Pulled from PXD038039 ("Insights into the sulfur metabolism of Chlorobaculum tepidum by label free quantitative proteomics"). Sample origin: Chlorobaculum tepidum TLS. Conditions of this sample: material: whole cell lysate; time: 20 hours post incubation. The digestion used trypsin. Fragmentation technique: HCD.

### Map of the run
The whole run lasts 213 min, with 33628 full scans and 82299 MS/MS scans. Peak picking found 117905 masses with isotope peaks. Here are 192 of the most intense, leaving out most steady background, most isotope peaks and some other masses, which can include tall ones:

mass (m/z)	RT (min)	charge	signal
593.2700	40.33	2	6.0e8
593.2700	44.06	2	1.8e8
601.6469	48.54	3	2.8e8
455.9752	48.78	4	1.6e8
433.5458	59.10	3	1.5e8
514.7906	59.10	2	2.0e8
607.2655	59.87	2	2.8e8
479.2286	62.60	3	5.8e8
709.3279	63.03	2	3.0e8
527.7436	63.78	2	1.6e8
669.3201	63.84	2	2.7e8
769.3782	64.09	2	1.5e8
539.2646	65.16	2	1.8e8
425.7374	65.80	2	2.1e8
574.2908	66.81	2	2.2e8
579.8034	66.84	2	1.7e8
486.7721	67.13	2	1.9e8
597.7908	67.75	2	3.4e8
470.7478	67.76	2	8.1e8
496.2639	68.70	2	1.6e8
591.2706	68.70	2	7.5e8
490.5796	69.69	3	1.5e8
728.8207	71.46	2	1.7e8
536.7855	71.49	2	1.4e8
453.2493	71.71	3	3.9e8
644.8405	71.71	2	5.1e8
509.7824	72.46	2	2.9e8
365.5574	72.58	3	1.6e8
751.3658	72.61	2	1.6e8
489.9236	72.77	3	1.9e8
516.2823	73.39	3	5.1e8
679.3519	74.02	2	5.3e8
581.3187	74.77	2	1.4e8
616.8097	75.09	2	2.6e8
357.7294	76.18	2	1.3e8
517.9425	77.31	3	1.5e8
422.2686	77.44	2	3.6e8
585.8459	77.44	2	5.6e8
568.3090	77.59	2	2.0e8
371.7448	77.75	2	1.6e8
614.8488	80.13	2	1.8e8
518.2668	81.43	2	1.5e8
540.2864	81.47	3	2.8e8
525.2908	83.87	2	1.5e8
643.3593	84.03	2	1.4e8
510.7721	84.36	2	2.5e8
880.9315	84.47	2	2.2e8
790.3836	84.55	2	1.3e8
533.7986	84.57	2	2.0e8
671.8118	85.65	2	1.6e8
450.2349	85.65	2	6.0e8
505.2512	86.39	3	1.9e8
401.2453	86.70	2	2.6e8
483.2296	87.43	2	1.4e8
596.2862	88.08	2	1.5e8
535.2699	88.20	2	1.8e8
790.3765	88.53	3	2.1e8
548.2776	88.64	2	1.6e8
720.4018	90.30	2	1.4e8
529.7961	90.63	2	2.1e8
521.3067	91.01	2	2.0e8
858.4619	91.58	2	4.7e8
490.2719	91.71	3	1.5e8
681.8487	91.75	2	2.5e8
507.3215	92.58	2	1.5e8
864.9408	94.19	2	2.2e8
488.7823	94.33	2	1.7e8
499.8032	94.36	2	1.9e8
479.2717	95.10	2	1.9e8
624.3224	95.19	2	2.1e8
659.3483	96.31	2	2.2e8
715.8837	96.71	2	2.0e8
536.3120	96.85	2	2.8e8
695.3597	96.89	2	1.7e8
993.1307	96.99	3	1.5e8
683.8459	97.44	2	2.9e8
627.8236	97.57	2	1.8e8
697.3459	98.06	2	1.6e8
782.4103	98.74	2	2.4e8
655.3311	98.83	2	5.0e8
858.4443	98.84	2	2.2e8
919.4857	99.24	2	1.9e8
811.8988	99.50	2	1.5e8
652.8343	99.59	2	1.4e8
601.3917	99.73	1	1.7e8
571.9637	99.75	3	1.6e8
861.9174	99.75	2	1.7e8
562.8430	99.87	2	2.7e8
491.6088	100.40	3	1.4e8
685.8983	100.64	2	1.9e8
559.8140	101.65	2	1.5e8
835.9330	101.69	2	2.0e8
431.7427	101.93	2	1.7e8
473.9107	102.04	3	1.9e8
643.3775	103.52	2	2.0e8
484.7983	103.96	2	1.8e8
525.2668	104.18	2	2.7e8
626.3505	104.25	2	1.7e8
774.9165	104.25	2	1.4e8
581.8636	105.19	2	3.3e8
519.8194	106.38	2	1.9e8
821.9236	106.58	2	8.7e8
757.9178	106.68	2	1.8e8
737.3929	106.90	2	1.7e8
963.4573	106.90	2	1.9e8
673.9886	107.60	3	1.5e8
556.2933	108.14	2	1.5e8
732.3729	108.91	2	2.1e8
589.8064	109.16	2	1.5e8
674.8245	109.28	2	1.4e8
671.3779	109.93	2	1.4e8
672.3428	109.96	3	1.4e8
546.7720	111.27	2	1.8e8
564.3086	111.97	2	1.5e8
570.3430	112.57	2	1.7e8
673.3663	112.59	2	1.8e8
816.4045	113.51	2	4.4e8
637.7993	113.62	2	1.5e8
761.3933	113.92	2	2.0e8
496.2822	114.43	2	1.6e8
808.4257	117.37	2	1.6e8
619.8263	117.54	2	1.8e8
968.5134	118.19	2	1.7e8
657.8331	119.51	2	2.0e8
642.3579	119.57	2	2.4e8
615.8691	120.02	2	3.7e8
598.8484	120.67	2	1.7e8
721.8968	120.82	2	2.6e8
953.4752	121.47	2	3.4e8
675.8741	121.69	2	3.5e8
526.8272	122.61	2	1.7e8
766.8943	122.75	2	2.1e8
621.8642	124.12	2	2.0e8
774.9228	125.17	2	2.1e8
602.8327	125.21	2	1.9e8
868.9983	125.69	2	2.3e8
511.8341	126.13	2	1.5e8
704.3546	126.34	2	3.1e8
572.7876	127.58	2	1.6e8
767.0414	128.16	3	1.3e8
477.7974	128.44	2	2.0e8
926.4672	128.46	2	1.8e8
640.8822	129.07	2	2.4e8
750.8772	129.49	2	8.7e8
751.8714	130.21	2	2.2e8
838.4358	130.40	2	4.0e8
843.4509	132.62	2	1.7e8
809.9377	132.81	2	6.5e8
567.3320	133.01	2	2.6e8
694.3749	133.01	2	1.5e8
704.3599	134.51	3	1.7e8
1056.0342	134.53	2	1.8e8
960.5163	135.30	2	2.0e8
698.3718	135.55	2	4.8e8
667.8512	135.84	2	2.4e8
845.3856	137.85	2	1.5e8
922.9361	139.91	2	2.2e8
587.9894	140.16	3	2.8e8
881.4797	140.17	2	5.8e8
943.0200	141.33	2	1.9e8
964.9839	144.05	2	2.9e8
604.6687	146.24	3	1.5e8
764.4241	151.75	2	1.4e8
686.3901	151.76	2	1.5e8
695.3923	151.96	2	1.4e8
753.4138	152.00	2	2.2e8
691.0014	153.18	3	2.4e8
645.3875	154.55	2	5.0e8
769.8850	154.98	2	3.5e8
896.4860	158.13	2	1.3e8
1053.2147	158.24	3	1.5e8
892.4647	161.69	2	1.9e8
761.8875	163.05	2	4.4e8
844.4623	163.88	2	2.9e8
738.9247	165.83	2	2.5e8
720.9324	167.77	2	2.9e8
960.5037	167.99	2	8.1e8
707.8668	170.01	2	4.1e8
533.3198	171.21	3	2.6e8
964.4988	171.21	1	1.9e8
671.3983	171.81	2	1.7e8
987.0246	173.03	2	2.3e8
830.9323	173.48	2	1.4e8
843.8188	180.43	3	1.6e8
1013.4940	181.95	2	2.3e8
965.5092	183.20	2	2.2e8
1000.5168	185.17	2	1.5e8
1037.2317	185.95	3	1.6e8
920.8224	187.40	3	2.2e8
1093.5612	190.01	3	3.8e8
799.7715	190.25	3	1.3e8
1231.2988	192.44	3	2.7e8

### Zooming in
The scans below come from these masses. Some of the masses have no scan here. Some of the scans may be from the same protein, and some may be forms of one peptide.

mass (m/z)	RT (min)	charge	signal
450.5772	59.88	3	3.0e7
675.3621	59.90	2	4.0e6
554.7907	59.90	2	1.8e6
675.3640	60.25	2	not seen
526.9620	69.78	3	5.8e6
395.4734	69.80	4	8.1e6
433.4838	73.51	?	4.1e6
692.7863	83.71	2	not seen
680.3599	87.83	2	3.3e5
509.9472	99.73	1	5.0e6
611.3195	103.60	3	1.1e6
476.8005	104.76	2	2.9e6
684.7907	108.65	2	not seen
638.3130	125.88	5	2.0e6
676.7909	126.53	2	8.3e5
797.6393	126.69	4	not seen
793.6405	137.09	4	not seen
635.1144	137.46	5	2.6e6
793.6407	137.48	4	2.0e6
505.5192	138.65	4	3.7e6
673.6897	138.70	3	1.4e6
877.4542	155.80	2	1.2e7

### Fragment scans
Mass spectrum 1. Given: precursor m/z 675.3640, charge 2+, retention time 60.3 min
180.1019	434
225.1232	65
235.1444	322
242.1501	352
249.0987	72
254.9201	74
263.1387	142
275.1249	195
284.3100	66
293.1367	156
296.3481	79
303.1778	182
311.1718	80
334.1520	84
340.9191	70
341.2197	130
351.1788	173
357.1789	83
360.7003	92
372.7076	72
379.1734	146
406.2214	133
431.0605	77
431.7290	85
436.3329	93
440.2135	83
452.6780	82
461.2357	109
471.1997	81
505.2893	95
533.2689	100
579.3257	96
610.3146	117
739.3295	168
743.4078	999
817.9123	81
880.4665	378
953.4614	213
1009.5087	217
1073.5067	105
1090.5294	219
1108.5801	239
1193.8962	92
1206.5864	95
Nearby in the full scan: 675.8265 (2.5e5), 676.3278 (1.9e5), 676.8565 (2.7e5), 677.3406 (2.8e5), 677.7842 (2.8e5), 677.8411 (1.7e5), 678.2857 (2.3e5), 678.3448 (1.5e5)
Peptide call: IQVEHPITEQR (99%)
Peak labels: 303.1778 -> y2 +QR, 533.2689 -> y4 +TE, 743.4078 -> y6 +PI, 880.4665 -> y7 +H, 1009.5087 -> y8 +E, 1108.5801 -> y9 +V, 242.1501 -> b2 +IQ, 341.2197 -> b3 +V, 431.7290 -> y7-18^2, 610.3146 -> y10-17^2, 225.1232 -> b2-17, 357.1789 -> int. QVE

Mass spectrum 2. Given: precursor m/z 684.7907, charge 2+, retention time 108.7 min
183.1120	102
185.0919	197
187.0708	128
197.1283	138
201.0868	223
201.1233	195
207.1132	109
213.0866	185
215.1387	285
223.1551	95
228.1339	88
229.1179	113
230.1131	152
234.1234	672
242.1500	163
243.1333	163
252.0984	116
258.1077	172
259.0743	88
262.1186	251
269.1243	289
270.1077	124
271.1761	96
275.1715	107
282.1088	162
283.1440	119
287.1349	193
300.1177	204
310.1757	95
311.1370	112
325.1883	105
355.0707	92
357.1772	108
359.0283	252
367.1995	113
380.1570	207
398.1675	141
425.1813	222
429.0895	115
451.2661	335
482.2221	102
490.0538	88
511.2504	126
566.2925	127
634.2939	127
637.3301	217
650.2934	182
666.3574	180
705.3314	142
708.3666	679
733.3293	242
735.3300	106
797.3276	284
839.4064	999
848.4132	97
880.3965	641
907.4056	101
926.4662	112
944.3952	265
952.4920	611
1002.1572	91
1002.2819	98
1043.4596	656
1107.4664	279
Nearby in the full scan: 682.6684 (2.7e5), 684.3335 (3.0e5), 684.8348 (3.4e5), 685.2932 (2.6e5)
Peptide call: NFYFM(ox)EMNTR (85%) / another sequence or form (15%)
Peak labels: 650.2934 -> y5, 797.3276 -> y6 +M(ox), 944.3952 -> y7 +F, 1107.4664 -> y8 +Y, 262.1186 -> b2 +NF, 425.1813 -> b3 +Y, 733.3293 -> y6-64, 880.3965 -> y7-64, 1043.4596 -> y8-64, 234.1234 -> a2
Further peaks fit a co-eluting peptide: EGTQLMAADYLR (2+), giving 187.0708 -> b2, 451.2661 -> y3, 566.2925 -> y4, 637.3301 -> y5, 708.3666 -> y6, 839.4064 -> y7, 952.4920 -> y8

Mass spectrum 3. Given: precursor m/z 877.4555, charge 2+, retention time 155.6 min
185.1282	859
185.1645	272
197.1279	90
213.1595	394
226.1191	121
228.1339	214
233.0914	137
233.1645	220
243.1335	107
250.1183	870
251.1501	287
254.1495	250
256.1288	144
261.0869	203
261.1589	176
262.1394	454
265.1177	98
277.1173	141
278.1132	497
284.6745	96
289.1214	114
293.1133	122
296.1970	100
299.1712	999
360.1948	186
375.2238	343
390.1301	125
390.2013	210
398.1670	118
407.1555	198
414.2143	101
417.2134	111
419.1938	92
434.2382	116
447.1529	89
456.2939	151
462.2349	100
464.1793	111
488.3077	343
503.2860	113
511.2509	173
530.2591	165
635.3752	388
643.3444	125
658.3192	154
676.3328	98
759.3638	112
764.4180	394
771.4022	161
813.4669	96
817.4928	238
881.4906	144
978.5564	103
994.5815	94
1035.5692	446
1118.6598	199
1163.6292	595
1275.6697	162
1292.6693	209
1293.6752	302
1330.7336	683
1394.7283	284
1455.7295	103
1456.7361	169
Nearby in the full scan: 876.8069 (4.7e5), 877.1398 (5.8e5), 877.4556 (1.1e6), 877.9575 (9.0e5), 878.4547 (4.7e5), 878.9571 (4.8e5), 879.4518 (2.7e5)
Peptide call: AINYEGAGTIEFLLDK (99%)
Peak labels: 262.1394 -> y2 +DK, 375.2238 -> y3 +L, 488.3077 -> y4 +L, 635.3752 -> y5 +F, 764.4180 -> y6 +E, 978.5564 -> y8 +TI, 1035.5692 -> y9 +G, 1163.6292 -> y11 +GA, 1292.6693 -> y12 +E, 1455.7295 -> y13 +Y, 185.1282 -> b2 +AI, 299.1712 -> b3 +N, 462.2349 -> b4 +Y, 434.2382 -> a4, 390.2013 -> int. IEF, 407.1555 -> int. NYE, 464.1793 -> int. NYEG, 503.2860 -> int. IEFL, 1293.6752 -> y12 isotope, 1456.7361 -> y13 isotope

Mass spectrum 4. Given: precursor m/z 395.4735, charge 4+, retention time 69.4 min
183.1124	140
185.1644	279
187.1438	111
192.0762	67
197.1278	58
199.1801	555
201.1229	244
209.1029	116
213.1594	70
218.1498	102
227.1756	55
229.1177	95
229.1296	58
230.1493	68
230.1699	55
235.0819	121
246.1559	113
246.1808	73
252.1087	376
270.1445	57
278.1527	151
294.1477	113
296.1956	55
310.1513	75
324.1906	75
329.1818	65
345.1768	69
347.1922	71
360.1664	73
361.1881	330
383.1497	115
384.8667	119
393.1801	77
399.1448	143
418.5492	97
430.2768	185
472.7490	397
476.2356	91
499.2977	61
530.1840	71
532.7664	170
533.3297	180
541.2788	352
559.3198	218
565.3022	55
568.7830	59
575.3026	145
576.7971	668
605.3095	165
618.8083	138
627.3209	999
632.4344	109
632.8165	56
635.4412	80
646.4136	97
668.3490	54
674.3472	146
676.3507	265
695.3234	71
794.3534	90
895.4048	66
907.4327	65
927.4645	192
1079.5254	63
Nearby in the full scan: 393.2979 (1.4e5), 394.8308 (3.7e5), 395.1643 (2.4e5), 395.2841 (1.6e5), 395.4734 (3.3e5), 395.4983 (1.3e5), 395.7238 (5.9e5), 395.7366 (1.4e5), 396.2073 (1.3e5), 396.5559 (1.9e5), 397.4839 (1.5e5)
Peptide call: LIVTAHNRDEAIAR (99%)
Peak labels: 246.1559 -> y2 +AR, 430.2768 -> y4 +AI, 559.3198 -> y5 +E, 674.3472 -> y6 +D, 472.7490 -> y8^2 +NR, 541.2788 -> y9^2 +H, 361.1881 -> y9^3, 576.7971 -> y10^2 +A, 384.8667 -> y10^3, 627.3209 -> y11^2 +T, 418.5492 -> y11^3, 227.1756 -> b2 +LI, 575.3026 -> b10^2, 229.1296 -> y2-17, 927.4645 -> y8-17, 532.7664 -> y9-17^2, 618.8083 -> y11-17^2, 199.1801 -> a2, 183.1124 -> int. VT-18, 185.1644 -> int. IV-28, 201.1229 -> int. VT, 209.1029 -> int. AH, 213.1594 -> int. IV, 252.1087 -> int. HN, 310.1513 -> int. TAH

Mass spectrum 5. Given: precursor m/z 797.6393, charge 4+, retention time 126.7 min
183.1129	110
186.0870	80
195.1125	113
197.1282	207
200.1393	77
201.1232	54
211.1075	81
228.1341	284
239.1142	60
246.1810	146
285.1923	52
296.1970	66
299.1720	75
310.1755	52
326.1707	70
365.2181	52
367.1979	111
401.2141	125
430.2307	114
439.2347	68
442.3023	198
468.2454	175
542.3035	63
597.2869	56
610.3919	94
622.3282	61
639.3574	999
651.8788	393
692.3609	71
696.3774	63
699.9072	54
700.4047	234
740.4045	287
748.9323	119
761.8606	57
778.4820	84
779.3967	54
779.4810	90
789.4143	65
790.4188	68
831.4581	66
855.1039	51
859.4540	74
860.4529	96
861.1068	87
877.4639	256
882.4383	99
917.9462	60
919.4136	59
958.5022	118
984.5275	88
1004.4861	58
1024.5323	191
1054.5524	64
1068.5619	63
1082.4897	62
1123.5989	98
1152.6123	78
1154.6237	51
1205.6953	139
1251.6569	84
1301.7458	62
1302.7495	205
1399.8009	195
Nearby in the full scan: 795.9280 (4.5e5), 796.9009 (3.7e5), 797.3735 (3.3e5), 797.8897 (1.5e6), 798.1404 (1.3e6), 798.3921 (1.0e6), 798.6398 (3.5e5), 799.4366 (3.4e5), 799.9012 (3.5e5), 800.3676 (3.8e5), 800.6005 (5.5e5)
Peptide call: INAEDPEHM(ox)FRPSPGEIQVFHTPGGPGVR (90%)
Peak labels: 542.3035 -> y6, 639.3574 -> y7 +P, 740.4045 -> y8 +T, 877.4639 -> y9 +H, 439.2347 -> y9^2, 1024.5323 -> y10 +F, 1123.5989 -> y11 +V, 1251.6569 -> y12 +Q, 882.4383 -> y24^3, 228.1341 -> b2 +IN, 299.1720 -> b3 +A, 622.3282 -> y7-17, 859.4540 -> y9-18, 430.2307 -> y9-18^2, 211.1075 -> b2-17, 200.1393 -> a2

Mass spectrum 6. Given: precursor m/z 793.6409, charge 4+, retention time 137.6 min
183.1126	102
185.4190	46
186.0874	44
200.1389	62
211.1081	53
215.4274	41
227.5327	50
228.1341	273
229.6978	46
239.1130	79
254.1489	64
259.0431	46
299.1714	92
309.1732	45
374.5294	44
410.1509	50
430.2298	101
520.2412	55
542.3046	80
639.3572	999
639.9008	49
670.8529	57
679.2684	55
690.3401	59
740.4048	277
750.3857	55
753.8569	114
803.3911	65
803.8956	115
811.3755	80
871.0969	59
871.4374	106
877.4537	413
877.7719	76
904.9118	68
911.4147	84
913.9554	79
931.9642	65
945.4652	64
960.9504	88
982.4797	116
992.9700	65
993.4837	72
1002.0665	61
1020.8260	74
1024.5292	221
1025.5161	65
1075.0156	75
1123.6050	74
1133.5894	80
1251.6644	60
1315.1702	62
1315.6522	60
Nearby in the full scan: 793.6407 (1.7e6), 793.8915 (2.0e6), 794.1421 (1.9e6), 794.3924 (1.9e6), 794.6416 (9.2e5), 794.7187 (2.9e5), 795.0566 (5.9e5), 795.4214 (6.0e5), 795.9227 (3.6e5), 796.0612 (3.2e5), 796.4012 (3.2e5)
Compared with scan 5, the neutral mass is about 15.99 Da lighter. Recurring here: that scan's b3, y6, y7, y8, y9, y10, y11 and y12.
Peptide call: INAEDPEHMFRPSPGEIQVFHTPGGPGVR (90%)
Peak labels: 542.3046 -> y6, 639.3572 -> y7 +P, 740.4048 -> y8 +T, 877.4537 -> y9 +H, 1024.5292 -> y10 +F, 1123.6050 -> y11 +V, 1251.6644 -> y12 +Q, 1133.5894 -> y21^2, 1315.1702 -> y24^2 +PEH, 228.1341 -> b2 +IN, 299.1714 -> b3 +A, 811.3755 -> b14^2, 960.9504 -> b17^2 +GEI, 430.2298 -> y9-18^2, 211.1081 -> b2-17, 200.1389 -> a2, 186.0874 -> int. NA, 239.1130 -> int. HT, 254.1489 -> int. PGV

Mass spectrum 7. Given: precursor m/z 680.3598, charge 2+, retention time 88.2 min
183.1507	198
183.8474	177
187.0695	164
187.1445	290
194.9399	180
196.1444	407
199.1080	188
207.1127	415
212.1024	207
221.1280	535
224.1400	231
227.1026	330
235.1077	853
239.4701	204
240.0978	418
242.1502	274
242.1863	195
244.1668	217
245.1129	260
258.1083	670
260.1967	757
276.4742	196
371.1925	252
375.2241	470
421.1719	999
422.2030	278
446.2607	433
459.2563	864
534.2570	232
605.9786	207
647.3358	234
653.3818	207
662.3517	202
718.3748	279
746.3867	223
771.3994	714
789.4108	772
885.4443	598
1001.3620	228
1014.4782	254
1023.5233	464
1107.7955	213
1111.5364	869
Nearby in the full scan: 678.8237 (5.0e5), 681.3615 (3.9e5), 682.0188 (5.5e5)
Peptide call: EQISIAAGGSLEGK (90%)
Peak labels: 446.2607 -> y4, 647.3358 -> y7 +GGS, 718.3748 -> y8 +A, 789.4108 -> y9 +A, 258.1083 -> b2 +EQ, 371.1925 -> b3 +I, 771.3994 -> y9-18, 240.0978 -> b2-18

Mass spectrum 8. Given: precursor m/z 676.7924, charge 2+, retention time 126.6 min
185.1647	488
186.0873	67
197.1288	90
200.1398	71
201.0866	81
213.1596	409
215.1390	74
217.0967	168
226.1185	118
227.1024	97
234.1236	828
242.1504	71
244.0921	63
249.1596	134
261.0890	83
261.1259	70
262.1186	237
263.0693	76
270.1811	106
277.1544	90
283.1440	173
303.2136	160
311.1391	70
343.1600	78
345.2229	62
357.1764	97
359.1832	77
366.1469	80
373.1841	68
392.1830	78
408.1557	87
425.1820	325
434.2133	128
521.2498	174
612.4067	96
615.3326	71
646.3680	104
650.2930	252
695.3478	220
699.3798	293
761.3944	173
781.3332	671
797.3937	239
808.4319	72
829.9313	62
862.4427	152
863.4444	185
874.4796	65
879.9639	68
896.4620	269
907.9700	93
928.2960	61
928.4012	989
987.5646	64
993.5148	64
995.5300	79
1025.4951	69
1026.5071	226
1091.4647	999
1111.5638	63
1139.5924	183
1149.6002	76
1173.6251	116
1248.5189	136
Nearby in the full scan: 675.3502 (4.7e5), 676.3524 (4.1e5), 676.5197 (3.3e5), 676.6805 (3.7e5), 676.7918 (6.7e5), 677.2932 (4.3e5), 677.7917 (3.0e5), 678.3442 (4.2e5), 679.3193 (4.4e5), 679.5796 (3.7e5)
Compared with scan 2, the neutral mass is about 16.00 Da lighter. Recurring here: that scan's b2, b3 and y5. Moved by the same mass: scan 2's y6 to 781.3332, y7 to 928.4012, y8 to 1091.4647.
Peptide call: NFYFMEMNTR (99%)
Peak labels: 521.2498 -> y4, 650.2930 -> y5 +E, 781.3332 -> y6 +M, 928.4012 -> y7 +F, 1091.4647 -> y8 +Y, 262.1186 -> b2 +NF, 425.1820 -> b3 +Y, 373.1841 -> y3-17, 408.1557 -> b3-17, 234.1236 -> a2, 261.0890 -> int. ME, 283.1440 -> int. FY-28, 311.1391 -> int. FY

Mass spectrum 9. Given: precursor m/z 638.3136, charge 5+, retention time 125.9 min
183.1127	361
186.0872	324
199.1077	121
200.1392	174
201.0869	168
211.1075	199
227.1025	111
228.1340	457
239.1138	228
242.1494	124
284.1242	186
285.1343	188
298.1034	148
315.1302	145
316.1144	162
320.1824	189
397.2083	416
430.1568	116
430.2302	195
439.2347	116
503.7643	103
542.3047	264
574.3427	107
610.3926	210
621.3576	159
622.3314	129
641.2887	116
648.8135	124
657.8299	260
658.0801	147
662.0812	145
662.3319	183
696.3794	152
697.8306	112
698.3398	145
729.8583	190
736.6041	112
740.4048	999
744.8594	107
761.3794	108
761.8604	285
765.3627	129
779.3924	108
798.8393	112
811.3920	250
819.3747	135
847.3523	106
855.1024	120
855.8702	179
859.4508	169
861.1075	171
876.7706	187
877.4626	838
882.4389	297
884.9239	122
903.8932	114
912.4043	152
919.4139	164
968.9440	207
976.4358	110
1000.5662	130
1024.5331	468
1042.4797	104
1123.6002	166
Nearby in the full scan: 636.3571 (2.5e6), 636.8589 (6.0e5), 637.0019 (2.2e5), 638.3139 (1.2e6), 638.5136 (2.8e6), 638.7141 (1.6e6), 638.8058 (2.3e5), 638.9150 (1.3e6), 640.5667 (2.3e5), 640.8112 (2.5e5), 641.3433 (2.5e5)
The same neutral mass as scan 5, at another charge. Recurring here: that scan's b2, y6, y8, y9, y9^2, y10, y11 and y24^3.
Peptide call: INAEDPEHM(ox)FRPSPGEIQVFHTPGGPGVR (90%)
Peak labels: 542.3047 -> y6, 320.1824 -> y7^2 +P, 740.4048 -> y8 +T, 877.4626 -> y9 +H, 439.2347 -> y9^2, 1024.5331 -> y10 +F, 1123.6002 -> y11 +V, 882.4389 -> y24^3, 228.1340 -> b2 +IN, 819.3747 -> b14^2, 912.4043 -> b16^2 +GE, 968.9440 -> b17^2 +I, 622.3314 -> y7-17, 859.4508 -> y9-18, 430.2302 -> y9-18^2, 503.7643 -> y10-18^2, 211.1075 -> b2-17, 903.8932 -> b16-17^2, 200.1392 -> a2, 186.0872 -> int. NA, 199.1077 -> int. TP, 201.0869 -> int. AE, 227.1025 -> int. PE, 239.1138 -> int. HT, 242.1494 -> int. IQ, 284.1242 -> int. PGE, 285.1343 -> int. FH, 298.1034 -> int. AED-18, 315.1302 -> int. NAE, 316.1144 -> int. AED, 397.2083 -> int. PGEI, 430.1568 -> int. NAED

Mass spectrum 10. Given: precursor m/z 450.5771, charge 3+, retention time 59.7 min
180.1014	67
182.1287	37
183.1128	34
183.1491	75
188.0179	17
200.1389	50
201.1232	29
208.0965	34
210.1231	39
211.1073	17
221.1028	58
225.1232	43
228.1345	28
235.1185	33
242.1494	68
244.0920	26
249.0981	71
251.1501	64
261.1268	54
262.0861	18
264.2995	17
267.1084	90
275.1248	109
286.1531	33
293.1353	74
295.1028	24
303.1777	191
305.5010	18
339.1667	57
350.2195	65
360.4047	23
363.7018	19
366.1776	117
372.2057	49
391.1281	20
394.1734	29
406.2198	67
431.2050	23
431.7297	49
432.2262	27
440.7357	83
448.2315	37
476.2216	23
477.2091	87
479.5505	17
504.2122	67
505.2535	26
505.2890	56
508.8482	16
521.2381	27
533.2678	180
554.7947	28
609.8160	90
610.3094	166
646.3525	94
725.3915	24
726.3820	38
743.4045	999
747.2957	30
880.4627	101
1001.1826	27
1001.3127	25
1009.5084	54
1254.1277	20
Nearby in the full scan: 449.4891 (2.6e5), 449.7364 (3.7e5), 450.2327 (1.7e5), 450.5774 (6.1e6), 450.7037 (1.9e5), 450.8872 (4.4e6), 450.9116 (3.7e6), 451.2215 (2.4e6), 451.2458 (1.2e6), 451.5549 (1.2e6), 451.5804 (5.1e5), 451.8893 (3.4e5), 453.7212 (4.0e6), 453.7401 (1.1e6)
Same neutral mass as scan 1, at another charge. Recurring here: that scan's b2, y2, y4, y6, y7 and y8.
Peptide call: IQVEHPITEQR (99%)
Peak labels: 303.1777 -> y2 +QR, 533.2678 -> y4 +TE, 646.3525 -> y5 +I, 743.4045 -> y6 +P, 372.2057 -> y6^2, 880.4627 -> y7 +H, 440.7357 -> y7^2, 1009.5084 -> y8 +E, 505.2535 -> y8^2, 554.7947 -> y9^2 +V, 242.1494 -> b2 +IQ, 286.1531 -> y2-17, 725.3915 -> y6-18, 726.3820 -> y6-17, 431.7297 -> y7-18^2, 609.8160 -> y10-18^2, 610.3094 -> y10-17^2, 225.1232 -> b2-17, 200.1389 -> int. QV-28, 228.1345 -> int. QV, 235.1185 -> int. HP, 249.0981 -> int. EH-18, 267.1084 -> int. EH, 366.1776 -> int. VEH
Further peaks fit a co-eluting peptide: LM(ox)NEQDVVIHH (3+), giving 261.1268 -> b2, 293.1353 -> y2, 406.2198 -> y3, 504.2122 -> b4, 505.2890 -> y4, 747.2957 -> b6

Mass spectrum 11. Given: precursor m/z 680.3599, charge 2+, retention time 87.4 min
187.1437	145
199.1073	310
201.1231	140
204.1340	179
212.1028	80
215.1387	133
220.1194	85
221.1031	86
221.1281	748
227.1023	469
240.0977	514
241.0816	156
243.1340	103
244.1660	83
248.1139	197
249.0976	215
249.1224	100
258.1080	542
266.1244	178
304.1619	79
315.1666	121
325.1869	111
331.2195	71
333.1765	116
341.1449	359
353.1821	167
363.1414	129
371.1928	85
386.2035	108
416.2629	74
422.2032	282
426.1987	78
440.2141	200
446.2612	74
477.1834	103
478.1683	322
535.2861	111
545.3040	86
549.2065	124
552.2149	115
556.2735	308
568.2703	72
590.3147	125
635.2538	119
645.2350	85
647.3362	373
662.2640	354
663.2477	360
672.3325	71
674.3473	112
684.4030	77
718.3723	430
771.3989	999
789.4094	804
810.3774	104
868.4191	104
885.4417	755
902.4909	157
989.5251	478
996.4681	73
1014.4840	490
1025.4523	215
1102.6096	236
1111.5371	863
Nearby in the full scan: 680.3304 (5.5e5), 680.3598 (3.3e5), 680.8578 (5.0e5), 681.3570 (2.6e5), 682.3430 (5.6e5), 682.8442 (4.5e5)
The same precursor as scan 7. Shared peaks include scan 7's b2, b3, y4, y7, y8 and y9.
Peptide call: EQISIAAGGSLEGK (99%)
Peak labels: 204.1340 -> y2 +GK, 333.1765 -> y3 +E, 446.2612 -> y4 +L, 590.3147 -> y6 +GS, 647.3362 -> y7 +G, 718.3723 -> y8 +A, 789.4094 -> y9 +A, 902.4909 -> y10 +I, 989.5251 -> y11 +S, 1102.6096 -> y12 +I, 258.1080 -> b2 +EQ, 371.1928 -> b3 +I, 315.1666 -> y3-18, 771.3989 -> y9-18, 386.2035 -> y9-18^2, 240.0977 -> b2-18, 241.0816 -> b2-17, 353.1821 -> b3-18, 440.2141 -> b4-18
Further peaks fit a co-eluting peptide: TFPENPEEQLR (2+), giving 249.1224 -> b2, 416.2629 -> y3, 545.3040 -> y4, 674.3473 -> y5, 885.4417 -> y7, 1014.4840 -> y8, 1111.5371 -> y9

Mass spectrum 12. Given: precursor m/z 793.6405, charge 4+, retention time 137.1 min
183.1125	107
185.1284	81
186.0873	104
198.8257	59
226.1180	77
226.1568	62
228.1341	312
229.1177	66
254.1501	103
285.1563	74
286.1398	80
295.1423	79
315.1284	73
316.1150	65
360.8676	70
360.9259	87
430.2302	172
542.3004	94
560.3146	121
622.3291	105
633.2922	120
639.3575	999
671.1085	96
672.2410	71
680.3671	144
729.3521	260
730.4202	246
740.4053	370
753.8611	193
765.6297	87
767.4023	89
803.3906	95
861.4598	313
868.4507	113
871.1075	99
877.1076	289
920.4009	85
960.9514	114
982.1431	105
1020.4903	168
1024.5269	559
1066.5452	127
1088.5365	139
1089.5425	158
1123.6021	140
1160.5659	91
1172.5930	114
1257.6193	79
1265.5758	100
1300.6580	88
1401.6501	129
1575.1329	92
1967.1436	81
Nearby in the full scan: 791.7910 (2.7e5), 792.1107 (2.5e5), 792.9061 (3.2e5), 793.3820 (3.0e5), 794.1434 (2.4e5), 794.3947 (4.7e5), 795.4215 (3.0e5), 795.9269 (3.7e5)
Same precursor as scan 6. The peaks in common include scan 6's b2, b17^2, y6, y7, y8, y10 and y11.
Peptide call: INAEDPEHMFRPSPGEIQVFHTPGGPGVR (90%)
Peak labels: 542.3004 -> y6, 639.3575 -> y7 +P, 740.4053 -> y8 +T, 1024.5269 -> y10 +FH, 1123.6021 -> y11 +V, 877.1076 -> y24^3, 982.1431 -> y27^3 +AED, 228.1341 -> b2 +IN, 960.9514 -> b17^2, 622.3291 -> y7-17, 430.2302 -> y9-18^2, 1257.6193 -> y23-18^2, 186.0873 -> int. NA, 254.1501 -> int. PGV, 315.1284 -> int. NAE, 316.1150 -> int. AED

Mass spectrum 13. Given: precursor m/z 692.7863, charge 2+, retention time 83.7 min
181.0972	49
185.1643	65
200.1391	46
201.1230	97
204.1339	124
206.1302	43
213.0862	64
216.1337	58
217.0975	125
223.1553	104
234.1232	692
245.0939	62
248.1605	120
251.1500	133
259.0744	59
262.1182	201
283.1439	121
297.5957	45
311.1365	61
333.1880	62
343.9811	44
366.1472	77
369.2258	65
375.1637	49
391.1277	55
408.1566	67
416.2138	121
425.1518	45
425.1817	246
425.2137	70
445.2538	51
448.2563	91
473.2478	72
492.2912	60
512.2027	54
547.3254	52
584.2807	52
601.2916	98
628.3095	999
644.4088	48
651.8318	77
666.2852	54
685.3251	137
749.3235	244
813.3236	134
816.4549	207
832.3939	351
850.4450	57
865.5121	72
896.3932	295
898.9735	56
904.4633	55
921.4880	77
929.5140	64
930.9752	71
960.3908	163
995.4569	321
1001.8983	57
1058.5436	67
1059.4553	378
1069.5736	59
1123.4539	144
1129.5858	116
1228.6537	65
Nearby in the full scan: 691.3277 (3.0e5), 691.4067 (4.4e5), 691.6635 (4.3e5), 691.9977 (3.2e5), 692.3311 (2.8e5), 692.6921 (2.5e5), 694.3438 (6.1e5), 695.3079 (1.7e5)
Relative to scan 2, this peptide measures about 15.99 Da heavier. Shared peaks include that scan's b2 and b3. Shifted by that mass: scan 2's y5 to 666.2852, y6 to 813.3236, y7 to 960.3908, y8 to 1123.4539.
Peptide call: NFYFM(ox)EM(ox)NTR (90%)
Peak labels: 666.2852 -> y5, 813.3236 -> y6 +M(ox), 960.3908 -> y7 +F, 1123.4539 -> y8 +Y, 262.1182 -> b2 +NF, 425.1817 -> b3 +Y, 473.2478 -> y4-64, 749.3235 -> y6-64, 896.3932 -> y7-64, 1059.4553 -> y8-64, 245.0939 -> b2-17, 408.1566 -> b3-17, 234.1232 -> a2, 391.1277 -> int. EM(ox)N
Further peaks fit a co-eluting peptide: SKPSTM(ox)SLVAHNLPNNPPR (3+), giving 216.1337 -> b2, 369.2258 -> y3, 921.4880 -> y8, 1058.5436 -> y9, 1129.5858 -> y10, 1228.6537 -> y11

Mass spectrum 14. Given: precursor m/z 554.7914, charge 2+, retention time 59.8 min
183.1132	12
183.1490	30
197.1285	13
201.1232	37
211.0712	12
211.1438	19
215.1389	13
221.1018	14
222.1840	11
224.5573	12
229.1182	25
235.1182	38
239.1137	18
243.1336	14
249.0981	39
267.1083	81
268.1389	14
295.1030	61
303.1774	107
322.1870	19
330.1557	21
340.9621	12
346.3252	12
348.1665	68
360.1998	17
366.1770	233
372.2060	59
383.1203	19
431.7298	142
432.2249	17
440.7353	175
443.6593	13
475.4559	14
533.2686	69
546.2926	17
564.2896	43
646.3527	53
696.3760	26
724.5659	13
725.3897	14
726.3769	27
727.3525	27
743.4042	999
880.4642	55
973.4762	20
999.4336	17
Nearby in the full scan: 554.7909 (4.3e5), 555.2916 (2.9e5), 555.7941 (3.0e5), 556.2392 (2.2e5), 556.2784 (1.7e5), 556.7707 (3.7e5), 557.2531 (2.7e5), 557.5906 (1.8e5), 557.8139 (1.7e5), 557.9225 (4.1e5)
Compared with scan 10, this peptide measures about 241.14 Da lighter. The two peak together, so the shorter may have broken off the longer in the ion source. Recurring here: scan 10's y2, y4, y5, y6, y6^2, y7 and y7^2.
Peptide call: VEHPITEQR (99%)
Peak labels: 303.1774 -> y2 +QR, 432.2249 -> y3 +E, 533.2686 -> y4 +T, 646.3527 -> y5 +I, 743.4042 -> y6 +P, 372.2060 -> y6^2, 880.4642 -> y7 +H, 440.7353 -> y7^2, 229.1182 -> b2 +VE, 366.1770 -> b3 +H, 725.3897 -> y6-18, 726.3769 -> y6-17, 431.7298 -> y7-18^2, 348.1665 -> b3-18, 201.1232 -> a2, 183.1490 -> int. PI-28, 197.1285 -> int. IT-18, 211.1438 -> int. PI, 215.1389 -> int. IT, 235.1182 -> int. HP, 239.1137 -> int. EH-28, 249.0981 -> int. EH-18, 267.1083 -> int. EH

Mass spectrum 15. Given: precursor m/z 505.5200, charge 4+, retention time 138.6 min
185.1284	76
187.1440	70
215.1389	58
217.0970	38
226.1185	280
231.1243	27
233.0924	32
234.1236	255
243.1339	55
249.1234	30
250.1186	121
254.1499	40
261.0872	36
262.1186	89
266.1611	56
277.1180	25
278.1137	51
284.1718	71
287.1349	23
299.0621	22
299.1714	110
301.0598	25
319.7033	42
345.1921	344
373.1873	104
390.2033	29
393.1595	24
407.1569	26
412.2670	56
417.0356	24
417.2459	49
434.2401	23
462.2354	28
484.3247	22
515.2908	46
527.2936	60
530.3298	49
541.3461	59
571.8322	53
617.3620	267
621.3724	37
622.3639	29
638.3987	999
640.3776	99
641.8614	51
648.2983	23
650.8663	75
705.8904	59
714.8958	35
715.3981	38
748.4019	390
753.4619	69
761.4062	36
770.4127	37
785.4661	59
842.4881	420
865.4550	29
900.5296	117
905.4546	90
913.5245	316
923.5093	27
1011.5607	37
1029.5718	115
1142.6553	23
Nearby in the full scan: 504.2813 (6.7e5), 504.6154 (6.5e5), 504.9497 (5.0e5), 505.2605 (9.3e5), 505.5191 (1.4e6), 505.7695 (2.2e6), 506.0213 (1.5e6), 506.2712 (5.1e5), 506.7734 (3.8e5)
Compared with scan 3, this peptide measures about 265.15 Da heavier. The peaks in common include scan 3's b2, b3 and b4. Moved by the same mass: scan 3's y2 to 527.2936 (y4 here), y3 to 640.3776 (y5 here), y4 to 753.4619 (y6 here), y5 to 900.5296 (y7 here), y6 to 1029.5718 (y8 here).
Peptide call: AINYEGAGTIEFLLDKHK (99%)
Peak labels: 284.1718 -> y2 +HK, 412.2670 -> y3 +K, 527.2936 -> y4 +D, 640.3776 -> y5 +L, 753.4619 -> y6 +L, 900.5296 -> y7 +F, 1029.5718 -> y8 +E, 515.2908 -> y8^2, 1142.6553 -> y9 +I, 571.8322 -> y9^2, 650.8663 -> y11^2 +GT, 714.8958 -> y13^2 +GA, 185.1284 -> b2 +AI, 299.1714 -> b3 +N, 462.2354 -> b4 +Y, 648.2983 -> b6 +EG, 266.1611 -> y2-18, 1011.5607 -> y8-18, 641.8614 -> y11-18^2, 705.8904 -> y13-18^2, 770.4127 -> y14-18^2, 434.2401 -> a4, 287.1349 -> int. GAGT, 390.2033 -> int. IEF, 407.1569 -> int. NYE, 715.3981 -> y13^2 isotope
Further peaks fit a co-eluting peptide: NFMSLLER (2+), giving 262.1186 -> b2, 393.1595 -> b3, 417.2459 -> y3, 530.3298 -> y4, 617.3620 -> y5, 748.4019 -> y6

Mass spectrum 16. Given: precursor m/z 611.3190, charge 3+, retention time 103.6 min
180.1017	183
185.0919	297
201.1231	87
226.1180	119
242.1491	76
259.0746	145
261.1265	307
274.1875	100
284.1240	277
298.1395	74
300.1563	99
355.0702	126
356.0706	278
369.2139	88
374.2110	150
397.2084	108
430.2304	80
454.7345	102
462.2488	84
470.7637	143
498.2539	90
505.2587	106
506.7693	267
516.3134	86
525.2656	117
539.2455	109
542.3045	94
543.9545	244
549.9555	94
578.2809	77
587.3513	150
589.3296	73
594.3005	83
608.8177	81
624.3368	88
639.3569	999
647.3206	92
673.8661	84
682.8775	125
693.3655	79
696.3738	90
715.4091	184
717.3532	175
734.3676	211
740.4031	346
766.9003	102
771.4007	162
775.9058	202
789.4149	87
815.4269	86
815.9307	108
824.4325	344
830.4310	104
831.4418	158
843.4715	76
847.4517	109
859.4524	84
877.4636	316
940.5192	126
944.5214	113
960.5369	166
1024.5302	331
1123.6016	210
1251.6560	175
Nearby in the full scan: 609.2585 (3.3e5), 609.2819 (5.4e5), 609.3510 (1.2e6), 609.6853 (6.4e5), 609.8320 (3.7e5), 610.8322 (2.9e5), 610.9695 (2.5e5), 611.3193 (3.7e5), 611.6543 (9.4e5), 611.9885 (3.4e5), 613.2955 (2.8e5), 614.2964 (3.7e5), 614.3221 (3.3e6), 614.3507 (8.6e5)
Compared with scan 12, the neutral mass is about 1339.60 Da lighter. The peaks in common include that scan's y6, y7, y8, y10 and y11.
Peptide call: PSPGEIQVFHTPGGPGVR (99%)
Peak labels: 274.1875 -> y2 +VR, 542.3045 -> y6, 639.3569 -> y7 +P, 740.4031 -> y8 +T, 877.4636 -> y9 +H, 1024.5302 -> y10 +F, 1123.6016 -> y11 +V, 1251.6560 -> y12 +Q, 682.8775 -> y13^2 +I, 775.9058 -> y15^2 +GE, 824.4325 -> y16^2 +P, 549.9555 -> y16^3, 185.0919 -> b2 +PS, 859.4524 -> y9-18, 430.2304 -> y9-18^2, 673.8661 -> y13-18^2, 766.9003 -> y15-18^2, 815.4269 -> y16-18^2, 242.1491 -> int. IQ, 284.1240 -> int. PGE, 300.1563 -> int. GEI, 397.2084 -> int. PGEI, 525.2656 -> int. PGEIQ, 624.3368 -> int. PGEIQV, 815.9307 -> y16-18^2 isotope

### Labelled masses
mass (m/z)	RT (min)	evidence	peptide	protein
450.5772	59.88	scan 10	IQVEHPITEQR	accC
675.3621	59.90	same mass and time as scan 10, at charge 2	IQVEHPITEQR	accC
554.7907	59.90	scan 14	VEHPITEQR	accC
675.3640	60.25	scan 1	IQVEHPITEQR	accC
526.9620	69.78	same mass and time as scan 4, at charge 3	LIVTAHNRDEAIAR	accC
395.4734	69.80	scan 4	LIVTAHNRDEAIAR	accC
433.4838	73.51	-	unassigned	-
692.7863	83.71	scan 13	NFYFM(ox)EM(ox)NTR	accC
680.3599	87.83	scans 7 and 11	EQISIAAGGSLEGK	accC
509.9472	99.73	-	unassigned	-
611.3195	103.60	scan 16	PSPGEIQVFHTPGGPGVR	accC
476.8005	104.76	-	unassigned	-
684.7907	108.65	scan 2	NFYFM(ox)EMNTR	accC
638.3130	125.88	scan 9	INAEDPEHM(ox)FRPSPGEIQVFHTPGGPGVR	accC
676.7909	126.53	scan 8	NFYFMEMNTR	accC
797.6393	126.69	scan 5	INAEDPEHM(ox)FRPSPGEIQVFHTPGGPGVR	accC
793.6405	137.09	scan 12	INAEDPEHMFRPSPGEIQVFHTPGGPGVR	accC
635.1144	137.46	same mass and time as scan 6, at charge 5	INAEDPEHMFRPSPGEIQVFHTPGGPGVR	accC
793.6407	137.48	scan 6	INAEDPEHMFRPSPGEIQVFHTPGGPGVR	accC
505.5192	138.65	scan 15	AINYEGAGTIEFLLDKHK	accC
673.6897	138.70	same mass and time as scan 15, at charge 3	AINYEGAGTIEFLLDKHK	accC
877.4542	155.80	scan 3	AINYEGAGTIEFLLDK	accC

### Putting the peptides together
- Scans 1, 2, 3, 4, 5, 6, 7, 8, 9, 10, 11, 12, 13, 14, 15 and 16: 9 peptides of Biotin carboxylase (accC, Q8KG13). These scans cover residues 265-303, 311-324, 337-365 and 387-400 of its 447 residues.